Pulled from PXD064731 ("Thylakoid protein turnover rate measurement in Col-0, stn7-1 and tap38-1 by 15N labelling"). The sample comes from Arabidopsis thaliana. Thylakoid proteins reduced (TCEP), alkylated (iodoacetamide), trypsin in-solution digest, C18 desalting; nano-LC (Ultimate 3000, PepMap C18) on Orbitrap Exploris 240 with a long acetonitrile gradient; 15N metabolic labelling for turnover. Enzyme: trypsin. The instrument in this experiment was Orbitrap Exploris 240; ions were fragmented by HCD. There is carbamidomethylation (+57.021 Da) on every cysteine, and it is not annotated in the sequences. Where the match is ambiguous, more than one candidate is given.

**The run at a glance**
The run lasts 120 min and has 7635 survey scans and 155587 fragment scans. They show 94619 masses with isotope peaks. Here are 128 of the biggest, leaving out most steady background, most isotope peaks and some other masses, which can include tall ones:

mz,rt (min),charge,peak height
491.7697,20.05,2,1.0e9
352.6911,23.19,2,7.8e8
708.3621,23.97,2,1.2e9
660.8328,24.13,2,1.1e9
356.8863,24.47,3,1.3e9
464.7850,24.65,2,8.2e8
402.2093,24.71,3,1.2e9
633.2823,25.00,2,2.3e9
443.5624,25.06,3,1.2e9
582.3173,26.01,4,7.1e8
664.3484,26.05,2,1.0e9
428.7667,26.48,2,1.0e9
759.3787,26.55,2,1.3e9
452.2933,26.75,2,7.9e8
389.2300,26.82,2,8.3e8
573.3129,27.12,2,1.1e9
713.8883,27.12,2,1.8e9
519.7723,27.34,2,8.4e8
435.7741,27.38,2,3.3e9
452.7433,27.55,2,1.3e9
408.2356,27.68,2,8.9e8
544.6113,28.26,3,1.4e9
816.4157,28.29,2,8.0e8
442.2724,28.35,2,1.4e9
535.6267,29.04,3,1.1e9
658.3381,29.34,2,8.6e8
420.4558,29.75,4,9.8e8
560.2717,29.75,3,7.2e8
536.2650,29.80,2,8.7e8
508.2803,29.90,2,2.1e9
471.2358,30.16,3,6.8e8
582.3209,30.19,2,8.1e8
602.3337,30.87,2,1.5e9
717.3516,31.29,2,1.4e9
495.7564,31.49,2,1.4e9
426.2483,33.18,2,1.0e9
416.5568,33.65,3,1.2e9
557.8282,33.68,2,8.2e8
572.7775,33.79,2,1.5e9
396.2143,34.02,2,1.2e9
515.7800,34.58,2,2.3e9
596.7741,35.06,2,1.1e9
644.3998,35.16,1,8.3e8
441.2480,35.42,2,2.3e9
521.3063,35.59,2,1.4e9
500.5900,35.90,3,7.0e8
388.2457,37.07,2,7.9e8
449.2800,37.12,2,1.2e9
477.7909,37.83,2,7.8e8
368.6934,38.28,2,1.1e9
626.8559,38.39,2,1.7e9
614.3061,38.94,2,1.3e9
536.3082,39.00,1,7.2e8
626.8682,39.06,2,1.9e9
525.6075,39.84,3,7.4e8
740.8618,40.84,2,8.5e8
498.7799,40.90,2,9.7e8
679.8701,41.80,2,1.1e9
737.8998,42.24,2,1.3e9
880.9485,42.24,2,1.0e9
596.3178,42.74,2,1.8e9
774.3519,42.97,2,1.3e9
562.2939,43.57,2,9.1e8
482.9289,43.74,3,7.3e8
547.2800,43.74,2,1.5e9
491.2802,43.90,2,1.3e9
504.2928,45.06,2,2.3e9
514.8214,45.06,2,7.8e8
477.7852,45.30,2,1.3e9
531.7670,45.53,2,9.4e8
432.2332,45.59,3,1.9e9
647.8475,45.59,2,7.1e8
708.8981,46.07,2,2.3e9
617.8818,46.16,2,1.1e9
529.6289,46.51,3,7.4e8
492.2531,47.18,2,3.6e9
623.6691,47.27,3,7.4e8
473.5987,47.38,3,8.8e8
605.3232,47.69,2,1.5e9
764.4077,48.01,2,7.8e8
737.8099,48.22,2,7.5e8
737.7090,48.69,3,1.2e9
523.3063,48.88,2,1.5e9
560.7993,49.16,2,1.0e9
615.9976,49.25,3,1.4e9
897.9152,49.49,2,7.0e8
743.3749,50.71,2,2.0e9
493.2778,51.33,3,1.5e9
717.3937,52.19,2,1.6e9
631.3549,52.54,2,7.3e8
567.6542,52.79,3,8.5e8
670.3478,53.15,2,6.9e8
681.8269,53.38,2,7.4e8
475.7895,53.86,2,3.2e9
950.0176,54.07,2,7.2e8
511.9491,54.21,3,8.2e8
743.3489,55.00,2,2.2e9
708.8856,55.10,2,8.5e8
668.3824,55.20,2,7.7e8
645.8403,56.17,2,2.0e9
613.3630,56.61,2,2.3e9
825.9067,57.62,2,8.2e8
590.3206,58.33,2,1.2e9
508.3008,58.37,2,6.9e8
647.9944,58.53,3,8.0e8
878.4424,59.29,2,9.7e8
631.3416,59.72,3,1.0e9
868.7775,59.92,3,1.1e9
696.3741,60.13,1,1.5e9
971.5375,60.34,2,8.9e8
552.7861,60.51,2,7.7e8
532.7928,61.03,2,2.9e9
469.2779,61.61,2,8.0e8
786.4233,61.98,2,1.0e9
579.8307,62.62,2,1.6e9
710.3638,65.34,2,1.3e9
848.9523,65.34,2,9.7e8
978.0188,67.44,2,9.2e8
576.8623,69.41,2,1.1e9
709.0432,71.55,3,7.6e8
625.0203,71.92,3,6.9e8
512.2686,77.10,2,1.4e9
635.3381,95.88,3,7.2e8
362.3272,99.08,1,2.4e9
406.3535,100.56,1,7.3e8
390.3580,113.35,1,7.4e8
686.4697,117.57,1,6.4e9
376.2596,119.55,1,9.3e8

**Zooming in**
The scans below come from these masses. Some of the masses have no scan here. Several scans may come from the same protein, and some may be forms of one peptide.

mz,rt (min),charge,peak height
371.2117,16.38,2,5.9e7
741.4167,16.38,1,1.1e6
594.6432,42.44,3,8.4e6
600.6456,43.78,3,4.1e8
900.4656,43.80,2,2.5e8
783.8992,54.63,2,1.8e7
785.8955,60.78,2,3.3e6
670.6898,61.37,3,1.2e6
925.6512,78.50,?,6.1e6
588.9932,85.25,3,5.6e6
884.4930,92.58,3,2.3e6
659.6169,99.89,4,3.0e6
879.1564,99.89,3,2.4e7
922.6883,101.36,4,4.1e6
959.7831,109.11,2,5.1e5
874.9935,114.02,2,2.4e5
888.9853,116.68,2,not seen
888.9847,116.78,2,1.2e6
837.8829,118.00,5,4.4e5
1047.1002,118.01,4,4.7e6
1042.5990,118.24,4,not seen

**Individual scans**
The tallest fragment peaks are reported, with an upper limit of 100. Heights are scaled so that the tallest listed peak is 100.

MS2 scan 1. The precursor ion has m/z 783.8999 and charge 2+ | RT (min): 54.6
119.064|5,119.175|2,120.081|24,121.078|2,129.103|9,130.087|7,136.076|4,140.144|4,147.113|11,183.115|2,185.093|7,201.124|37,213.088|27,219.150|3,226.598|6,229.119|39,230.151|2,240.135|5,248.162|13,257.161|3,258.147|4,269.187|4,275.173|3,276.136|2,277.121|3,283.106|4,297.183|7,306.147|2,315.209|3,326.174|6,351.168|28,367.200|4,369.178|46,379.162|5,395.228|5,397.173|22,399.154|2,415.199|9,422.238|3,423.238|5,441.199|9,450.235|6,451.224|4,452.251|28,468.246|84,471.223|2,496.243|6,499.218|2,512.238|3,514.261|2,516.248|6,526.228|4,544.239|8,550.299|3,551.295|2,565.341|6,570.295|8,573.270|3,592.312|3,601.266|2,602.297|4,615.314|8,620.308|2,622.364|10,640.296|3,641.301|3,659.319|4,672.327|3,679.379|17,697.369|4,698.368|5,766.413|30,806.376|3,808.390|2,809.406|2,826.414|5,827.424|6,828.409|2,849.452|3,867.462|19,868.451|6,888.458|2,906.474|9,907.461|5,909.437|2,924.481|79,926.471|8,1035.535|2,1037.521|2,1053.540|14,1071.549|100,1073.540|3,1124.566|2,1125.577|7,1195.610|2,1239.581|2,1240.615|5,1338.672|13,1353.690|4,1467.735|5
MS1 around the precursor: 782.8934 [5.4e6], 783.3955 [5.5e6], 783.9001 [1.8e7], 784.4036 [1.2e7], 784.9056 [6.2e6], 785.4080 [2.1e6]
Labelled peaks: 147.113 [y1 +K], 248.162 [y2 +T], 395.228 [y3 +F], 452.251 [y4 +G], 565.341 [y5 +I], 622.364 [y6 +G], 679.379 [y7 +G], 766.413 [y8 +S], 867.462 [y9 +T], 924.481 [y10 +G], 1071.549 [y11 +F], 1338.672 [y14 +D[Dehydrated]GI], 229.119 [b2 +VE], 496.243 [b5 +D[Dehydrated]GI], 129.103 [y1-H2O], 130.087 [y1-NH3], 230.151 [y2-H2O], 849.452 [y9-H2O], 906.474 [y10-H2O], 907.461 [y10-NH3], 1053.540 [y11-H2O], 201.124 [a2], 468.246 [a5], 306.147 [internal FGT], 397.173 [internal ED[Dehydrated]GI], 415.199 [internal D[Dehydrated]GIF], 120.081 [imm. F]
Best hit: VED[Dehydrated]GIFGTSGGIGFTK (85%); something else (15%)
From: Photosystem II 22 kDa protein, chloroplastic (PSBS, Q9XF91)

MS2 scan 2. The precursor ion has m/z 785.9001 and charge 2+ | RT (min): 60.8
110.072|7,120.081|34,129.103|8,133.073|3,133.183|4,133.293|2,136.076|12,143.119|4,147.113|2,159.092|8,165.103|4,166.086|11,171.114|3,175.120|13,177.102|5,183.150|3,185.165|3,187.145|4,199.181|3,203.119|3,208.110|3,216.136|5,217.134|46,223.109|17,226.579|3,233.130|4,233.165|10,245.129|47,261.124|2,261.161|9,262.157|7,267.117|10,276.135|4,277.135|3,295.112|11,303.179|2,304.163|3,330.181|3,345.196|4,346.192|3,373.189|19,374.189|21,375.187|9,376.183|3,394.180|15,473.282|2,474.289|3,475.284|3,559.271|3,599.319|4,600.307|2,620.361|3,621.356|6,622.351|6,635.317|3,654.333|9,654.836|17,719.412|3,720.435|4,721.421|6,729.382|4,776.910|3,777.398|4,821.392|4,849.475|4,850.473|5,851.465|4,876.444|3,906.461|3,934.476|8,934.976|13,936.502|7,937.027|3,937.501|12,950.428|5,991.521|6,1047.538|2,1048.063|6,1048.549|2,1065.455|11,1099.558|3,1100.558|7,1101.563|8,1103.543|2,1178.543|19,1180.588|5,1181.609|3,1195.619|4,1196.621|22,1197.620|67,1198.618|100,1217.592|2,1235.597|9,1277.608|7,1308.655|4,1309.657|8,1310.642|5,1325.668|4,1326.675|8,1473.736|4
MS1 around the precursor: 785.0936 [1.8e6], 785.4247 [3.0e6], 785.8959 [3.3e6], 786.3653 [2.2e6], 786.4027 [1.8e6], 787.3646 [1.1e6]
Labelled peaks: 166.086 [y1 +F], 223.109 [y2 +G], 216.136 [b2 +SK], 559.271 [b5 +VED], 729.382 [b7 +GI], 876.444 [b8 +F], 1235.597 [b13], 1103.543 [b11-H2O], 1217.592 [b13-H2O], 120.081 [imm. F]
Best hit: SKVEDGIFGTSGGIGF (75%); something else (25%)
From: Photosystem II 22 kDa protein, chloroplastic (PSBS, Q9XF91), if the peptide is right

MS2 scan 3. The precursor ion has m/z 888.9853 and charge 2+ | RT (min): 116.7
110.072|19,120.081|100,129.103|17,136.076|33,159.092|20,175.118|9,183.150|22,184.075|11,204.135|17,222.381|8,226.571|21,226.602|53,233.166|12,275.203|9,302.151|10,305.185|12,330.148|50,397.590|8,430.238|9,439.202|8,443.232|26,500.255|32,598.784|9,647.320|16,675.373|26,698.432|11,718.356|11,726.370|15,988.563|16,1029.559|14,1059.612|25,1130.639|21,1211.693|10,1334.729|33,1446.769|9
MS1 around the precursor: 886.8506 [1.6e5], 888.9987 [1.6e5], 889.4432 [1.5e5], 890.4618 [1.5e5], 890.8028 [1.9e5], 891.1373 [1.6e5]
Labelled peaks: 204.135 [y2 +GK], 305.185 [y3 +T], 675.373 [y7], 988.563 [y10 +SLL], 1059.612 [y11 +A], 1130.639 [y12 +A], 1334.729 [y14 +GF], 330.148 [b3 +[Formyl]-VAM], 443.232 [b4 +I], 500.255 [b5 +G], 647.320 [b6 +F], 718.356 [b7 +A], 129.103 [y1-H2O], 302.151 [a3], 120.081 [imm. F]
Best hit: [Formyl]-VAMIGFAASLLGEALTGK (90%)
From: Photosystem II 22 kDa protein, chloroplastic (PSBS, Q9XF91)

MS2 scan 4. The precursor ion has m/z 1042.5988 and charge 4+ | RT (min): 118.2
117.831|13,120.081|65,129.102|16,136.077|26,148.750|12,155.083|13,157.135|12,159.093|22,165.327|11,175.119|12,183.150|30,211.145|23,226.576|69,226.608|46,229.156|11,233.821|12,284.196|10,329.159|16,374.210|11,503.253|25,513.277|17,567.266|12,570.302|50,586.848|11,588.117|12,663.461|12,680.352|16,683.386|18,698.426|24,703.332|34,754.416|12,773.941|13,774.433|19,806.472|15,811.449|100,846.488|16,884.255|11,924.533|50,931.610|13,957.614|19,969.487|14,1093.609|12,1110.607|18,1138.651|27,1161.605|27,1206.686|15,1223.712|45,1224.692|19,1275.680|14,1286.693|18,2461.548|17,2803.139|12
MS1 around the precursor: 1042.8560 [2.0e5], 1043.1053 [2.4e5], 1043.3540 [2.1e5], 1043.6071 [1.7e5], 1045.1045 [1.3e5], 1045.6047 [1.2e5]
Labelled peaks: 175.119 [y1 +R], 329.159 [y3 +GD[Dehydrated]], 513.277 [y5 +AL], 570.302 [y6 +G], 683.386 [y7 +I], 754.416 [y8 +A], 811.449 [y9 +G], 924.533 [y10 +L], 1138.651 [y12 +TL], 284.196 [b3 +GIL], 1110.607 [b11], 1223.712 [b12 +I], 806.472 [b8-NH3], 1093.609 [b11-NH3], 1206.686 [b12-NH3], 183.150 [internal IP-CO], 211.145 [internal IP], 374.210 [internal PIY], 503.253 [internal PIYE], 703.332 [internal PIYEAE], 120.081 [imm. F], 136.077 [imm. Y]
Best hit: GILAQLNLETGIPIYEAEPLLLFFILFTLLGAIGALGD[Dehydrated]R (40%); something else (60%)
From: Photosystem II 22 kDa protein, chloroplastic (PSBS, Q9XF91), if the peptide is right

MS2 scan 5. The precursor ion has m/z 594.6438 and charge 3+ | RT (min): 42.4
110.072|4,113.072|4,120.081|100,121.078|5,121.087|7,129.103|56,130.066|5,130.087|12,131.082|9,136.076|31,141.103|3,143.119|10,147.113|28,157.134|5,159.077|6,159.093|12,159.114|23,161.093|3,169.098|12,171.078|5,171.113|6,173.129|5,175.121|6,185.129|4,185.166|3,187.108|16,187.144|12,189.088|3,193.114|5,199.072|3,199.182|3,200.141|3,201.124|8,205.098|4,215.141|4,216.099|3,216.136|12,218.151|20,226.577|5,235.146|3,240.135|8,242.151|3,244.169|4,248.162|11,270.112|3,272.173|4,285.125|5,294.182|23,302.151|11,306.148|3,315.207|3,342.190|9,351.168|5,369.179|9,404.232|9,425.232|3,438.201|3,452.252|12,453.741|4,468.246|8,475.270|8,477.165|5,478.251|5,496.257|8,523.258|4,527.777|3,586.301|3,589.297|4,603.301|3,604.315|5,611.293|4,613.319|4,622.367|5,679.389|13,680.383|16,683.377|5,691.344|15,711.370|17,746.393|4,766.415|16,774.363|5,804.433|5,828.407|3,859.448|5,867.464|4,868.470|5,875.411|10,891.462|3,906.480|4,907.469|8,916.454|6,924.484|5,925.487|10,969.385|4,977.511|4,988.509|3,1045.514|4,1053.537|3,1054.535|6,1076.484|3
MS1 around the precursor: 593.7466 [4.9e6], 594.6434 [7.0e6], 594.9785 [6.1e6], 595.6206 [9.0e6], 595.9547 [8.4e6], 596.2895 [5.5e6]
Relative to scan 1, this peptide measures about 215.12 Da heavier. Recurring here: that scan's y1, y2, y4, y6, y7, y8, y9 and y10. Shifted by that mass: scan 1's b5 to 711.370 (b7 here).
Labelled peaks: 147.113 [y1 +K], 248.162 [y2 +T], 452.252 [y4 +GF], 622.367 [y6 +GI], 679.389 [y7 +G], 766.415 [y8 +S], 867.464 [y9 +T], 924.484 [y10 +G], 216.136 [b2 +SK], 315.207 [b3 +V], 711.370 [b7], 129.103 [y1-H2O], 130.087 [y1-NH3], 425.232 [y9-H2O^2+], 906.480 [y10-H2O], 907.469 [y10-NH3], 453.741 [y10-H2O^2+], 1053.537 [y11-H2O], 1054.535 [y11-NH3], 527.777 [y11-NH3^2+], 523.258 [b5-H2O], 683.377 [a7], 891.462 [precursor^2+], 306.148 [internal FGT], 120.081 [imm. F]
Best hit: SKVED[Dehydrated]GIFGTSGGIGFTK (75%); SKVE[Dehydrated]DGIFGTSGGIGFTK (15%)
The doubt is over which residue is modified.
From: Photosystem II 22 kDa protein, chloroplastic (PSBS, Q9XF91)

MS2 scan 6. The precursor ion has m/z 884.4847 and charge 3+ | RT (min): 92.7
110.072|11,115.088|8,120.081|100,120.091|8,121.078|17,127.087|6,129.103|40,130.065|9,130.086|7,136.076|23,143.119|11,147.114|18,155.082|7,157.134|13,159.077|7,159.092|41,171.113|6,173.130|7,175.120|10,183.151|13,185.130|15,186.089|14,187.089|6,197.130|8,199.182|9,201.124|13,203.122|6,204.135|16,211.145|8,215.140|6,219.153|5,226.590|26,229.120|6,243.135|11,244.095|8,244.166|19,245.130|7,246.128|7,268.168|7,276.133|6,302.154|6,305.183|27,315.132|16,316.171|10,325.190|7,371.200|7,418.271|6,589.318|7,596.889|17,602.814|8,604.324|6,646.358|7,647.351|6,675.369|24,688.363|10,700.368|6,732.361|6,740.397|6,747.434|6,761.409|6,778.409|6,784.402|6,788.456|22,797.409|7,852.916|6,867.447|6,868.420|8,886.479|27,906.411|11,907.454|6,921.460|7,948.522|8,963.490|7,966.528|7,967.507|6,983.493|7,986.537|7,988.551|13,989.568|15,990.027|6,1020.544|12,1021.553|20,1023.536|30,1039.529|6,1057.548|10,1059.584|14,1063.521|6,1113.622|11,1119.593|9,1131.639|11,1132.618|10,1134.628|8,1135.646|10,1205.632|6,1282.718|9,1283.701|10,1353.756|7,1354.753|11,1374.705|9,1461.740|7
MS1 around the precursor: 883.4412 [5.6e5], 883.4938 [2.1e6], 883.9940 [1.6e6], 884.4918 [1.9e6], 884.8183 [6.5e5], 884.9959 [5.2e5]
Relative to scan 3, the neutral mass is about 874.48 Da heavier. The peaks in common include scan 3's y2, y3 and y7.
Labelled peaks: 147.114 [y1 +K], 204.135 [y2 +G], 305.183 [y3 +T], 418.271 [y4 +L], 675.369 [y7 +GEA], 788.456 [y8 +L], 186.089 [b2 +AN], 315.132 [b3 +E], 986.537 [b9], 602.814 [b11^2+ +AM[Oxidation]], 761.409 [b14^2+ +IGF], 129.103 [y1-H2O], 130.086 [y1-NH3], 201.124 [y4-NH3^2+], 1113.622 [y12-NH3], 867.447 [b17-NH3^2+], 120.081 [imm. F]
Best hit: ANELFVGRVAM[Oxidation]IGFAASLLGEALTGK (99%)
From: Photosystem II 22 kDa protein, chloroplastic (PSBS, Q9XF91)

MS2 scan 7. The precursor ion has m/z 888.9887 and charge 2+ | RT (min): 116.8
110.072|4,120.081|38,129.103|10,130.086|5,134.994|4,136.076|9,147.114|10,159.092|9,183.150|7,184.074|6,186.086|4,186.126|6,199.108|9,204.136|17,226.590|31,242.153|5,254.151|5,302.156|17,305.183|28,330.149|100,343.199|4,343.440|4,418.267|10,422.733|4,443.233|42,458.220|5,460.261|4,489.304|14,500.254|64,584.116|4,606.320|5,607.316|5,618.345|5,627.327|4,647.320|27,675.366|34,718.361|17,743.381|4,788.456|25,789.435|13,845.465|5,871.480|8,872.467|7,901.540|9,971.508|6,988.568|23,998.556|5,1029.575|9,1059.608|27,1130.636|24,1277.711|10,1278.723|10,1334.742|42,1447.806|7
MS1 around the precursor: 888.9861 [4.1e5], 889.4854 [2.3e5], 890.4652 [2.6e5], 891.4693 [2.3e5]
Same precursor as scan 3 and at about the same time. Recurring here: that scan's b7, y2, y3, y7, y10, y11, y12 and y14.
Labelled peaks: 147.114 [y1 +K], 204.136 [y2 +G], 305.183 [y3 +T], 418.267 [y4 +L], 489.304 [y5 +A], 618.345 [y6 +E], 675.366 [y7 +G], 788.456 [y8 +L], 901.540 [y9 +L], 988.568 [y10 +S], 1059.608 [y11 +A], 1130.636 [y12 +A], 1277.711 [y13 +F], 1334.742 [y14 +G], 1447.806 [y15 +I], 199.108 [b2 +[Formyl]-VA], 330.149 [b3 +M], 443.233 [b4 +I], 500.254 [b5 +G], 647.320 [b6 +F], 718.361 [b7 +A], 129.103 [y1-H2O], 130.086 [y1-NH3], 186.126 [y2-H2O], 971.508 [b10-H2O], 302.156 [a3], 343.199 [internal AASL], 120.081 [imm. F], 1278.723 [y13 isotope]
Best hit: [Formyl]-VAMIGFAASLLGEALTGK (90%)
From: Photosystem II 22 kDa protein, chloroplastic (PSBS, Q9XF91)

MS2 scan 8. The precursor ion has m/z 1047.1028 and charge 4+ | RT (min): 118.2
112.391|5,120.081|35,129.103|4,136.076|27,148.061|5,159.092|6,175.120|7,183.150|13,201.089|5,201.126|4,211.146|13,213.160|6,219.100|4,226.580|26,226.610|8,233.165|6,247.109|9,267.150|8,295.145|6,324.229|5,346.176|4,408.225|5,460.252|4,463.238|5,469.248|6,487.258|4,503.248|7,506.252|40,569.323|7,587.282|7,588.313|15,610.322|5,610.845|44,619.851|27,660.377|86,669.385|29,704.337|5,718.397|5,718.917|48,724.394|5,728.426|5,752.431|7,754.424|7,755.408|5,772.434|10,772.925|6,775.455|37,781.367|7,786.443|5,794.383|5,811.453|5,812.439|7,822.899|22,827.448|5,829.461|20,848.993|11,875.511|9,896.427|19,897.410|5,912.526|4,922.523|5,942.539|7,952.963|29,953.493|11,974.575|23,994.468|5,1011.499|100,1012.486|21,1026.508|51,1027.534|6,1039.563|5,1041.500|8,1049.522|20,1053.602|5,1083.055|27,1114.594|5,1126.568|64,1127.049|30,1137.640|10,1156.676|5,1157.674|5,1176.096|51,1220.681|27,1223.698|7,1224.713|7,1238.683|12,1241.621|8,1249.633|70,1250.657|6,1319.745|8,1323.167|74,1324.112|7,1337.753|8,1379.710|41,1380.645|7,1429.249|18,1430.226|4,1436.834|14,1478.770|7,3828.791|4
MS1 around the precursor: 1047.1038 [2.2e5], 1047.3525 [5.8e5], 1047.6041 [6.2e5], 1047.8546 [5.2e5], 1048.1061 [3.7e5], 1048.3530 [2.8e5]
Labelled peaks: 175.120 [y1 +R], 460.252 [y4 +LGD], 588.313 [y6 +GA], 772.434 [y8 +AI], 829.461 [y9 +G], 942.539 [y10 +L], 1156.676 [y12 +TL], 912.526 [y17^2+], 1053.602 [b10], 1223.698 [b12 +GI], 754.424 [y8-H2O], 755.408 [y8-NH3], 811.453 [y9-H2O], 812.439 [y9-NH3], 120.081 [imm. F], 136.076 [imm. Y], 1157.674 [y12 isotope]
Best hit: GILAQLNLETGIPIYEAEPLLLFFILFTLLGAIGALGDR (90%)
From: Photosystem II 22 kDa protein, chloroplastic (PSBS, Q9XF91)

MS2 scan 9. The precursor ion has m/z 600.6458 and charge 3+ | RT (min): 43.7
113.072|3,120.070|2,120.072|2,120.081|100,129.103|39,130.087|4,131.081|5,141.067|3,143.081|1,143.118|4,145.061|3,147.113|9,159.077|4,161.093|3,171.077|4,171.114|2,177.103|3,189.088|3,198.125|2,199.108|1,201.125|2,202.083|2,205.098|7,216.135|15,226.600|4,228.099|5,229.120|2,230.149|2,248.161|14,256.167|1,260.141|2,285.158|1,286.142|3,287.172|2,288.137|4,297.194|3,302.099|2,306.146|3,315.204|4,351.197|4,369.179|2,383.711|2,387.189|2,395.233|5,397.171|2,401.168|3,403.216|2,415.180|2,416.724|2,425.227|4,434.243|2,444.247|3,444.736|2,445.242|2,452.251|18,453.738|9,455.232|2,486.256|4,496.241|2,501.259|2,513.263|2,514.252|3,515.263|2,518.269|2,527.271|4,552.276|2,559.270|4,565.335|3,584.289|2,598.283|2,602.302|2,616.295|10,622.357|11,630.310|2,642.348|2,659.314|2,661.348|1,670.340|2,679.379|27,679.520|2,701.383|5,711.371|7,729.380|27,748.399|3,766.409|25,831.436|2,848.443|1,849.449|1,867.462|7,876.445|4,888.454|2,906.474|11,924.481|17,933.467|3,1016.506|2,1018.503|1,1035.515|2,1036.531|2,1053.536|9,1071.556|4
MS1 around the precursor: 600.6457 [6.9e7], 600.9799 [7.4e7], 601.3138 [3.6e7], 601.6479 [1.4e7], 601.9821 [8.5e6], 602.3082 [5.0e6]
Compared with scan 1, this peptide measures about 233.13 Da heavier. Shared peaks include that scan's y4, y5, y6, y7, y8, y9, y10 and y11. Shifted by that mass: scan 1's b5 to 729.380 (b7 here).
Labelled peaks: 147.113 [y1 +K], 248.161 [y2 +T], 395.233 [y3 +F], 452.251 [y4 +G], 565.335 [y5 +I], 622.357 [y6 +G], 679.379 [y7 +G], 766.409 [y8 +S], 383.711 [y8^2+], 867.462 [y9 +T], 924.481 [y10 +G], 1071.556 [y11 +F], 216.135 [b2 +SK], 315.204 [b3 +V], 444.247 [b4 +E], 559.270 [b5 +D], 616.295 [b6 +G], 729.380 [b7 +I], 876.445 [b8 +F], 933.467 [b9 +G], 129.103 [y1-H2O], 130.087 [y1-NH3], 230.149 [y2-H2O], 434.243 [y4-H2O], 748.399 [y8-H2O], 849.449 [y9-H2O], 425.227 [y9-H2O^2+], 906.474 [y10-H2O], 453.738 [y10-H2O^2+], 1053.536 [y11-H2O], 527.271 [y11-H2O^2+], 848.443 [y17-NH3^2+], 198.125 [b2-H2O], 199.108 [b2-NH3], 297.194 [b3-H2O], 598.283 [b6-H2O], 711.371 [b7-H2O], 1016.506 [b10-H2O], 552.276 [b11-H2O^2+], 701.383 [a7], 131.081 [internal GT-CO], 141.067 [internal GT-H2O], 143.118 [internal GI-CO], 145.061 [internal SG], 159.077 [internal GT], 161.093 [internal TS-CO], 171.077 [internal TS-H2O], 171.114 [internal GI], 177.103 [internal FG-CO], 189.088 [internal TS], 201.125 [internal VE-CO], 202.083 [internal SGG], 205.098 [internal FG], 229.120 [internal VE], 285.158 [internal GGIG], 286.142 [internal DGI], 288.137 [internal FGT-H2O], 302.099 [internal EDG], 306.146 [internal FGT], 401.168 [internal VEDG], 415.180 [internal EDGI], 120.081 [imm. F]
Best hit: SKVEDGIFGTSGGIGFTK (99%)
From: Photosystem II 22 kDa protein, chloroplastic (PSBS, Q9XF91)

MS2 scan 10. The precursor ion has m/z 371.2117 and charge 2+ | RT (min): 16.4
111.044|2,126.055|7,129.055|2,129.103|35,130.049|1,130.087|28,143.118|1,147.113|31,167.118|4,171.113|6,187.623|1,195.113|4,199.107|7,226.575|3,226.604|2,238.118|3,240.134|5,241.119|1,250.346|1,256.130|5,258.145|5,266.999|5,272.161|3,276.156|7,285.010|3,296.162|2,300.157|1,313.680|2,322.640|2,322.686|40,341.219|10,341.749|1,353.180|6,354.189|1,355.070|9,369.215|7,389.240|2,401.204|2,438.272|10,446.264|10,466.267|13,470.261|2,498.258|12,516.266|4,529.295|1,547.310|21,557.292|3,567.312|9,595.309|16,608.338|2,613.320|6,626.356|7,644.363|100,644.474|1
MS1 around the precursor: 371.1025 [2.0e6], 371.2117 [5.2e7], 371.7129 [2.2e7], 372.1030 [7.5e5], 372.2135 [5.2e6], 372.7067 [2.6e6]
Labelled peaks: 147.113 [y1 +K], 276.156 [y2 +E], 389.240 [y3 +L], 446.264 [y4 +G], 547.310 [y5 +T], 644.363 [y6 +P], 322.686 [y6^2+], 195.113 [b2 +PP], 296.162 [b3 +T], 353.180 [b4 +G], 466.267 [b5 +L], 595.309 [b6 +E], 129.103 [y1-H2O], 130.087 [y1-NH3], 258.145 [y2-H2O], 529.295 [y5-H2O], 626.356 [y6-H2O], 313.680 [y6-H2O^2+], 167.118 [a2], 438.272 [a5], 567.312 [a6], 143.118 [internal GL-CO], 171.113 [internal GL], 199.107 [internal PT], 238.118 [internal PTG-H2O], 256.130 [internal PTG], 272.161 [internal TGL], 300.157 [internal GLE], 369.215 [internal PTGL], 401.204 [internal TGLE], 498.258 [internal PTGLE]
Best hit: PPTGLEK (99%)
From: Photosystem II 22 kDa protein, chloroplastic (PSBS, Q9XF91)

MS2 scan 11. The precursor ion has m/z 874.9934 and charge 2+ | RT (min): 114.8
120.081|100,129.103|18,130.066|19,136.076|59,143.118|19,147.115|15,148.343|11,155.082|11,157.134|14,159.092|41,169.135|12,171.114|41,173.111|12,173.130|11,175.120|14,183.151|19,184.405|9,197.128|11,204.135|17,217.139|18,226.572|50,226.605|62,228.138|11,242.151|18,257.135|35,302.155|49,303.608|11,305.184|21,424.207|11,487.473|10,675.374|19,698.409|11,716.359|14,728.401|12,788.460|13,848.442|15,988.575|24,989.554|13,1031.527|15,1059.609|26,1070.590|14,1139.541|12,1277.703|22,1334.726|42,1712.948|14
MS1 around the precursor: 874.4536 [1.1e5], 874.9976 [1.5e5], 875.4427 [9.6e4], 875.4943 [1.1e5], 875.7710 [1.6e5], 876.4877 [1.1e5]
Relative to scan 3, this peptide measures about 27.98 Da lighter. Recurring here: scan 3's y2, y3, y7, y10, y11 and y14.
Labelled peaks: 147.115 [y1 +K], 204.135 [y2 +G], 305.184 [y3 +T], 675.374 [y7], 788.460 [y8 +L], 988.575 [y10 +SL], 1059.609 [y11 +A], 1277.703 [y13 +FA], 1334.726 [y14 +G], 171.114 [b2 +VA], 302.155 [b3 +M], 848.442 [b9], 129.103 [y1-H2O], 143.118 [a2], 120.081 [imm. F]
Best hit: VAMIGFAASLLGEALTGK (99%)
From: Photosystem II 22 kDa protein, chloroplastic (PSBS, Q9XF91)

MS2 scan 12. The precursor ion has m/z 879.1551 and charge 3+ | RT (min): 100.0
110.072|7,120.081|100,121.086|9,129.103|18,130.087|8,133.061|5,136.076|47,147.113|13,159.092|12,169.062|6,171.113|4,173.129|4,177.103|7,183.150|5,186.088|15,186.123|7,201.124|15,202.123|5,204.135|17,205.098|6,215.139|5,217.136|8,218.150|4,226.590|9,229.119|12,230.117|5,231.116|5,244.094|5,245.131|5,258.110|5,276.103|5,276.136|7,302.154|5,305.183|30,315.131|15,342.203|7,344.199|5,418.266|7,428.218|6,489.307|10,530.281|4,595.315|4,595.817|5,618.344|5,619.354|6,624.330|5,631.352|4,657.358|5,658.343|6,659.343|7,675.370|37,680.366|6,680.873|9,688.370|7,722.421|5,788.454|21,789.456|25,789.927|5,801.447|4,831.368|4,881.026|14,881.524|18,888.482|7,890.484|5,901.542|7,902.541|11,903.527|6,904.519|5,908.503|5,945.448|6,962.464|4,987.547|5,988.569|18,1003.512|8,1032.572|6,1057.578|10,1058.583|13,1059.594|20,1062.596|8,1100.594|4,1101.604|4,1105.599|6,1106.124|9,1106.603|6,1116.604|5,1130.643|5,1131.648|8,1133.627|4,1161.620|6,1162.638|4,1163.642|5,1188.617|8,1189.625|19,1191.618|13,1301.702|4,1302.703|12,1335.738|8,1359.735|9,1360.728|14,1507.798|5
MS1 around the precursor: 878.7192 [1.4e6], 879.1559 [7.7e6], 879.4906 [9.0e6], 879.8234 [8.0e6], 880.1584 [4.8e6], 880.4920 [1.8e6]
Against scan 6, this peptide measures about 15.99 Da lighter. Shared peaks include that scan's b2, b3, y1, y2, y3, y4, y7 and y8.
Labelled peaks: 147.113 [y1 +K], 204.135 [y2 +G], 305.183 [y3 +T], 418.266 [y4 +L], 489.307 [y5 +A], 618.344 [y6 +E], 675.370 [y7 +G], 788.454 [y8 +L], 901.542 [y9 +L], 988.569 [y10 +S], 1059.594 [y11 +A], 1130.643 [y12 +A], 789.927 [y16^2+], 186.088 [b2 +AN], 315.131 [b3 +E], 428.218 [b4 +L], 1057.578 [b10], 1188.617 [b11 +M], 1301.702 [b12 +I], 129.103 [y1-H2O], 130.087 [y1-NH3], 186.123 [y2-H2O], 201.124 [y4-NH3^2+], 657.358 [y7-H2O], 658.343 [y7-NH3], 169.062 [b2-NH3], 1100.594 [b22-H2O^2+], 171.113 [internal VA], 177.103 [internal GF-CO], 205.098 [internal GF], 215.139 [internal LT], 217.136 [internal MI-CO], 244.094 [internal NE], 245.131 [internal MI], 258.110 [internal GEA], 276.136 [internal GFA], 302.154 [internal VAM], 120.081 [imm. F], 121.086 [imm. F isotope], 1058.583 [b10 isotope]
Best hit: ANELFVGRVAMIGFAASLLGEALTGK (99%)
From: Photosystem II 22 kDa protein, chloroplastic (PSBS, Q9XF91)

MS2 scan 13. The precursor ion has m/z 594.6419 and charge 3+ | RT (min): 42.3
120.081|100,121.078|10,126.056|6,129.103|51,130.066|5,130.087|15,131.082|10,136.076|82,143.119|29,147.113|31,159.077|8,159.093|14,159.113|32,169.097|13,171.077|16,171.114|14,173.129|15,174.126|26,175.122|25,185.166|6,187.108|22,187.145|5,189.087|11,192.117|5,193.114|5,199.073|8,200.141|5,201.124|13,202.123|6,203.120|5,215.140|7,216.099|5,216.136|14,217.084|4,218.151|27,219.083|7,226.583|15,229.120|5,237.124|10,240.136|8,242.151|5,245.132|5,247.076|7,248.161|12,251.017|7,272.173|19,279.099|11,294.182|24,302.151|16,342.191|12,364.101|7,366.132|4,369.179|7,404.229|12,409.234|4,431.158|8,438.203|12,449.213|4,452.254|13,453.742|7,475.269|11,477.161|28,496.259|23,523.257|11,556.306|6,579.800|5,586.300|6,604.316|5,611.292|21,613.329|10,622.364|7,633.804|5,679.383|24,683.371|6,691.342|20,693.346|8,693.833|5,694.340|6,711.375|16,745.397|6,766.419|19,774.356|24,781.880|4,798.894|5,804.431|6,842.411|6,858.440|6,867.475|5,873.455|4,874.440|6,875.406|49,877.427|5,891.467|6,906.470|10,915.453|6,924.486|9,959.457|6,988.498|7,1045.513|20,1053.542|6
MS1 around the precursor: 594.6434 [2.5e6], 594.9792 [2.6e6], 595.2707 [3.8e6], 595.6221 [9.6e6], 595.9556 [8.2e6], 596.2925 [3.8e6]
Against scan 9, this peptide measures about 18.01 Da lighter. Recurring here: scan 9's y1, y2, y4, y6, y7, y8, y9 and y10. Moved by the same mass: scan 9's b7 to 711.375, b8 to 858.440, b9 to 915.453.
Labelled peaks: 147.113 [y1 +K], 248.161 [y2 +T], 452.254 [y4 +GF], 622.364 [y6 +GI], 679.383 [y7 +G], 766.419 [y8 +S], 867.475 [y9 +T], 924.486 [y10 +G], 216.136 [b2 +SK], 711.375 [b7], 858.440 [b8 +F], 915.453 [b9 +G], 694.340 [b15^2+], 129.103 [y1-H2O], 130.087 [y1-NH3], 906.470 [y10-H2O], 453.742 [y10-H2O^2+], 1053.542 [y11-H2O], 523.257 [b5-H2O], 891.467 [precursor^2+], 120.081 [imm. F]
Best hit: SKVED[Dehydrated]GIFGTSGGIGFTK (70%); SKVE[Dehydrated]DGIFGTSGGIGFTK (15%)
The doubt is over which residue is modified.
From: Photosystem II 22 kDa protein, chloroplastic (PSBS, Q9XF91)

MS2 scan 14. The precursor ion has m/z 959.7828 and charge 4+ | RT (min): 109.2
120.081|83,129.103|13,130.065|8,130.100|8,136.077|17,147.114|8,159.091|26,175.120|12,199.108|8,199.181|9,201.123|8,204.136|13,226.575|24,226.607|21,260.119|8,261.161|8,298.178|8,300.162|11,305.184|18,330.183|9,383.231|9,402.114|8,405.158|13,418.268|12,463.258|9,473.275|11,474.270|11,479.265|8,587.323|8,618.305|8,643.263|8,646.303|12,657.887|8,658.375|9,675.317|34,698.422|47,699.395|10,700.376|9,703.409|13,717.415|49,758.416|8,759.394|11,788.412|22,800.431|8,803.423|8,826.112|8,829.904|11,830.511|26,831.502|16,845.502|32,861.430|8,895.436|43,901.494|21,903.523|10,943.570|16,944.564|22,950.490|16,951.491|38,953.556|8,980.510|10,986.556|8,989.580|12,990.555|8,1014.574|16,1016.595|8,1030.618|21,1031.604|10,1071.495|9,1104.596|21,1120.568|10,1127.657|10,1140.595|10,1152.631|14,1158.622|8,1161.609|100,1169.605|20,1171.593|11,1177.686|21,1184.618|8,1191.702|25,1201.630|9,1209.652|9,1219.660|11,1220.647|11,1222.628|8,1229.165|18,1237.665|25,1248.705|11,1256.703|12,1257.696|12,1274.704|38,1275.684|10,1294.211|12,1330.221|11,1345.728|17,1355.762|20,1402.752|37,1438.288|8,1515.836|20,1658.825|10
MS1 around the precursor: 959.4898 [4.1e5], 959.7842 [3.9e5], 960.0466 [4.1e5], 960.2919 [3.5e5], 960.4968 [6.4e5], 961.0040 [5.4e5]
Labelled peaks: 147.114 [y1 +K], 204.136 [y2 +G], 305.184 [y3 +T], 418.268 [y4 +I], 717.415 [y7 +GEI], 830.511 [y8 +I], 1030.618 [y10 +SL], 1177.686 [y11 +F], 953.556 [y27^3+], 1152.631 [b21^2+], 1237.665 [b23^2+ +LG], 1294.211 [b24^2+ +I], 129.103 [y1-H2O], 201.123 [y4-NH3^2+], 699.395 [y7-H2O], 1229.165 [b23-NH3^2+], 1438.288 [b27-NH3^2+], 120.081 [imm. F]
Best hit: EQGPLFGFTKANELFVGRLAQLGIAFSLIGEIITGK as its M+1 isotope (50%); EQGPLFGFTKAN[Deamidated]ELFVGRLAQLGIAFSLIGEIITGK (10%); EQ[Deamidated]GPLFGFTKANELFVGRLAQLGIAFSLIGEIITGK (10%); EQGPLFGFTKANELFVGRLAQ[Deamidated]LGIAFSLIGEIITGK (5%); something else (25%)
From: Photosystem II 22 kDa protein, chloroplastic (PSBS, Q9XF91), if the peptide is right

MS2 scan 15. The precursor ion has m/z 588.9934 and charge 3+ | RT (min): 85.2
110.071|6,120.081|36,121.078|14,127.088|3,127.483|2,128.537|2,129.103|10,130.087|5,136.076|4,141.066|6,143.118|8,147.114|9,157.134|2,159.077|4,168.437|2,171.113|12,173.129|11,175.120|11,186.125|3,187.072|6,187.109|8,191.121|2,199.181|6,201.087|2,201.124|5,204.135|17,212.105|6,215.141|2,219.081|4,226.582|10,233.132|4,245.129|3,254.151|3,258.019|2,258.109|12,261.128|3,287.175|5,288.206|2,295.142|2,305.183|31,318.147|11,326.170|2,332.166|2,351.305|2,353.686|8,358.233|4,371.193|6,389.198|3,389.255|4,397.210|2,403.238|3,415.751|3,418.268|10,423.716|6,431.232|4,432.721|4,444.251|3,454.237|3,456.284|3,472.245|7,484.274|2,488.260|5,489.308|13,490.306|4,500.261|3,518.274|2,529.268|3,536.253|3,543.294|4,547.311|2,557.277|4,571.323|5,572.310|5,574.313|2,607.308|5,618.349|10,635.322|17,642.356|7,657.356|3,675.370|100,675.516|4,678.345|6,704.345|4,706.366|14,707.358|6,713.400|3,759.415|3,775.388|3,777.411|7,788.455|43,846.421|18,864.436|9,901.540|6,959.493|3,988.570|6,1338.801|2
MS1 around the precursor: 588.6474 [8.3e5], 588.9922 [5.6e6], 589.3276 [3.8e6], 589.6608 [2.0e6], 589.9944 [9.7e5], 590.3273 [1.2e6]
Against scan 11, this peptide measures about 15.99 Da heavier. The peaks in common include that scan's b2, y1, y2, y3, y7, y8 and y10. Shifted by that mass: that scan's b3 to 318.147, b9 to 864.436.
Labelled peaks: 147.114 [y1 +K], 204.135 [y2 +G], 305.183 [y3 +T], 418.268 [y4 +L], 489.308 [y5 +A], 618.349 [y6 +E], 675.370 [y7 +G], 788.455 [y8 +L], 901.540 [y9 +L], 988.570 [y10 +S], 171.113 [b2 +VA], 318.147 [b3 +M[Oxidation]], 431.232 [b4 +I], 488.260 [b5 +G], 635.322 [b6 +F], 706.366 [b7 +A], 777.411 [b8 +A], 864.436 [b9 +S], 129.103 [y1-H2O], 130.087 [y1-NH3], 186.125 [y2-H2O], 187.109 [y2-NH3], 287.175 [y3-H2O], 201.124 [y4-NH3^2+], 657.356 [y7-H2O], 254.151 [b3-CH4SO], 571.323 [b6-CH4SO], 713.400 [b8-CH4SO], 846.421 [b9-H2O], 959.493 [b10-H2O], 143.118 [a2], 403.238 [a4], 141.066 [internal AS-H2O], 159.077 [internal AS], 187.072 [internal GE], 201.087 [internal EA], 215.141 [internal LT], 219.081 [internal AM[Oxidation]], 233.132 [internal M[Oxidation]I-CO], 258.109 [internal GEA], 261.128 [internal M[Oxidation]I], 332.166 [internal AM[Oxidation]I], 371.193 [internal LGEA], 120.081 [imm. F]
Best hit: VAM[Oxidation]IGFAASLLGEALTGK (99%)
From: Photosystem II 22 kDa protein, chloroplastic (PSBS, Q9XF91)

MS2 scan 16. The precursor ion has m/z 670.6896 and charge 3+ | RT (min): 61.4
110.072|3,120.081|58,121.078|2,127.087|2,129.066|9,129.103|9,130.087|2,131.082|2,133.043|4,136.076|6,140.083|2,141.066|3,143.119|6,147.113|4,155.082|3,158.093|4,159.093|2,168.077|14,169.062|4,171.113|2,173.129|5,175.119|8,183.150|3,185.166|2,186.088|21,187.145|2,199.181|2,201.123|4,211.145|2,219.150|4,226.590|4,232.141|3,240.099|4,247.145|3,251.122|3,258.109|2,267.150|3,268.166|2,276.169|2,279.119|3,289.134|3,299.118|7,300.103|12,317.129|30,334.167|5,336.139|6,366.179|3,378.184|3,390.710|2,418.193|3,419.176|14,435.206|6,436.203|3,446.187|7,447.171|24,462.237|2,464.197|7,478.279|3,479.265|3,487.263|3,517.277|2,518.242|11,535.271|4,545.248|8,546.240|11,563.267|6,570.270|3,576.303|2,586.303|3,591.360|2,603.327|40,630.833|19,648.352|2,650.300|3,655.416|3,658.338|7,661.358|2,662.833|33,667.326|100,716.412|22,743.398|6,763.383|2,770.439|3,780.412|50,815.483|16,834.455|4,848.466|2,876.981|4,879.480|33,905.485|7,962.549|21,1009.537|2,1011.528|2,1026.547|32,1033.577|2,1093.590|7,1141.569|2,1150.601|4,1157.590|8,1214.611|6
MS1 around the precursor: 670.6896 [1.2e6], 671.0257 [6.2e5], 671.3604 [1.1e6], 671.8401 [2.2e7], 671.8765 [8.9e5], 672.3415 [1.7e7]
Labelled peaks: 175.119 [y1 +R], 232.141 [y2 +G], 478.279 [y4 +FV], 591.360 [y5 +L], 834.455 [y7 +NE], 905.485 [y8 +A], 1033.577 [y9 +K], 743.398 [y13^2+], 848.466 [y15^2+ +PL], 876.981 [y16^2+ +G], 258.109 [b2 +EQ], 158.093 [y1-NH3], 240.099 [b2-H2O], 120.081 [imm. F]
Best hit: EQGPLFGFTKANELFVGR (90%)
From: Photosystem II 22 kDa protein, chloroplastic (PSBS, Q9XF91)

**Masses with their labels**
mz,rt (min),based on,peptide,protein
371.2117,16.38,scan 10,PPTGLEK,PSBS
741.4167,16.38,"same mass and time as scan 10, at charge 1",PPTGLEK,PSBS
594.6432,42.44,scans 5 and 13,SKVED[Dehydrated]GIFGTSGGIGFTK (site uncertain),PSBS
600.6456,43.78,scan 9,SKVEDGIFGTSGGIGFTK,PSBS
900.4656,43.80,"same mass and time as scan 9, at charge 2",SKVEDGIFGTSGGIGFTK,PSBS
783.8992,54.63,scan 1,VED[Dehydrated]GIFGTSGGIGFTK,PSBS
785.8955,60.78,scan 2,SKVEDGIFGTSGGIGF (uncertain),"PSBS, if the peptide is right"
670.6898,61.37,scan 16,EQGPLFGFTKANELFVGR,PSBS
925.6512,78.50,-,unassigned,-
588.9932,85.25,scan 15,VAM[Oxidation]IGFAASLLGEALTGK,PSBS
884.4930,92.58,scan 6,ANELFVGRVAM[Oxidation]IGFAASLLGEALTGK,PSBS
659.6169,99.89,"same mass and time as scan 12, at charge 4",ANELFVGRVAMIGFAASLLGEALTGK,PSBS
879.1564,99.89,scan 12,ANELFVGRVAMIGFAASLLGEALTGK,PSBS
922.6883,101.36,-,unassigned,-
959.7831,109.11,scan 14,EQGPLFGFTKANELFVGRLAQLGIAFSLIGEIITGK as its M+1 isotope (only a guess),"PSBS, if the peptide is right"
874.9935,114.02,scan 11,VAMIGFAASLLGEALTGK,PSBS
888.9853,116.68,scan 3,[Formyl]-VAMIGFAASLLGEALTGK,PSBS
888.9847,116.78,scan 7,[Formyl]-VAMIGFAASLLGEALTGK,PSBS
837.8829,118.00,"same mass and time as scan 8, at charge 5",GILAQLNLETGIPIYEAEPLLLFFILFTLLGAIGALGDR,PSBS
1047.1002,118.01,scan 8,GILAQLNLETGIPIYEAEPLLLFFILFTLLGAIGALGDR,PSBS
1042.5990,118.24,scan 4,GILAQLNLETGIPIYEAEPLLLFFILFTLLGAIGALGD[Dehydrated]R (only a guess),"PSBS, if the peptide is right"

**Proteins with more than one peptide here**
- Scans 1, 3, 5, 6, 7, 8, 9, 10, 11, 12, 13, 15 and 16: 7 peptides of Photosystem II 22 kDa protein, chloroplastic (PSBS, Q9XF91). These scans cover residues 70-152, 159-165 and 182-199 of its 265 residues. Scans 2, 4 and 14 may belong here too.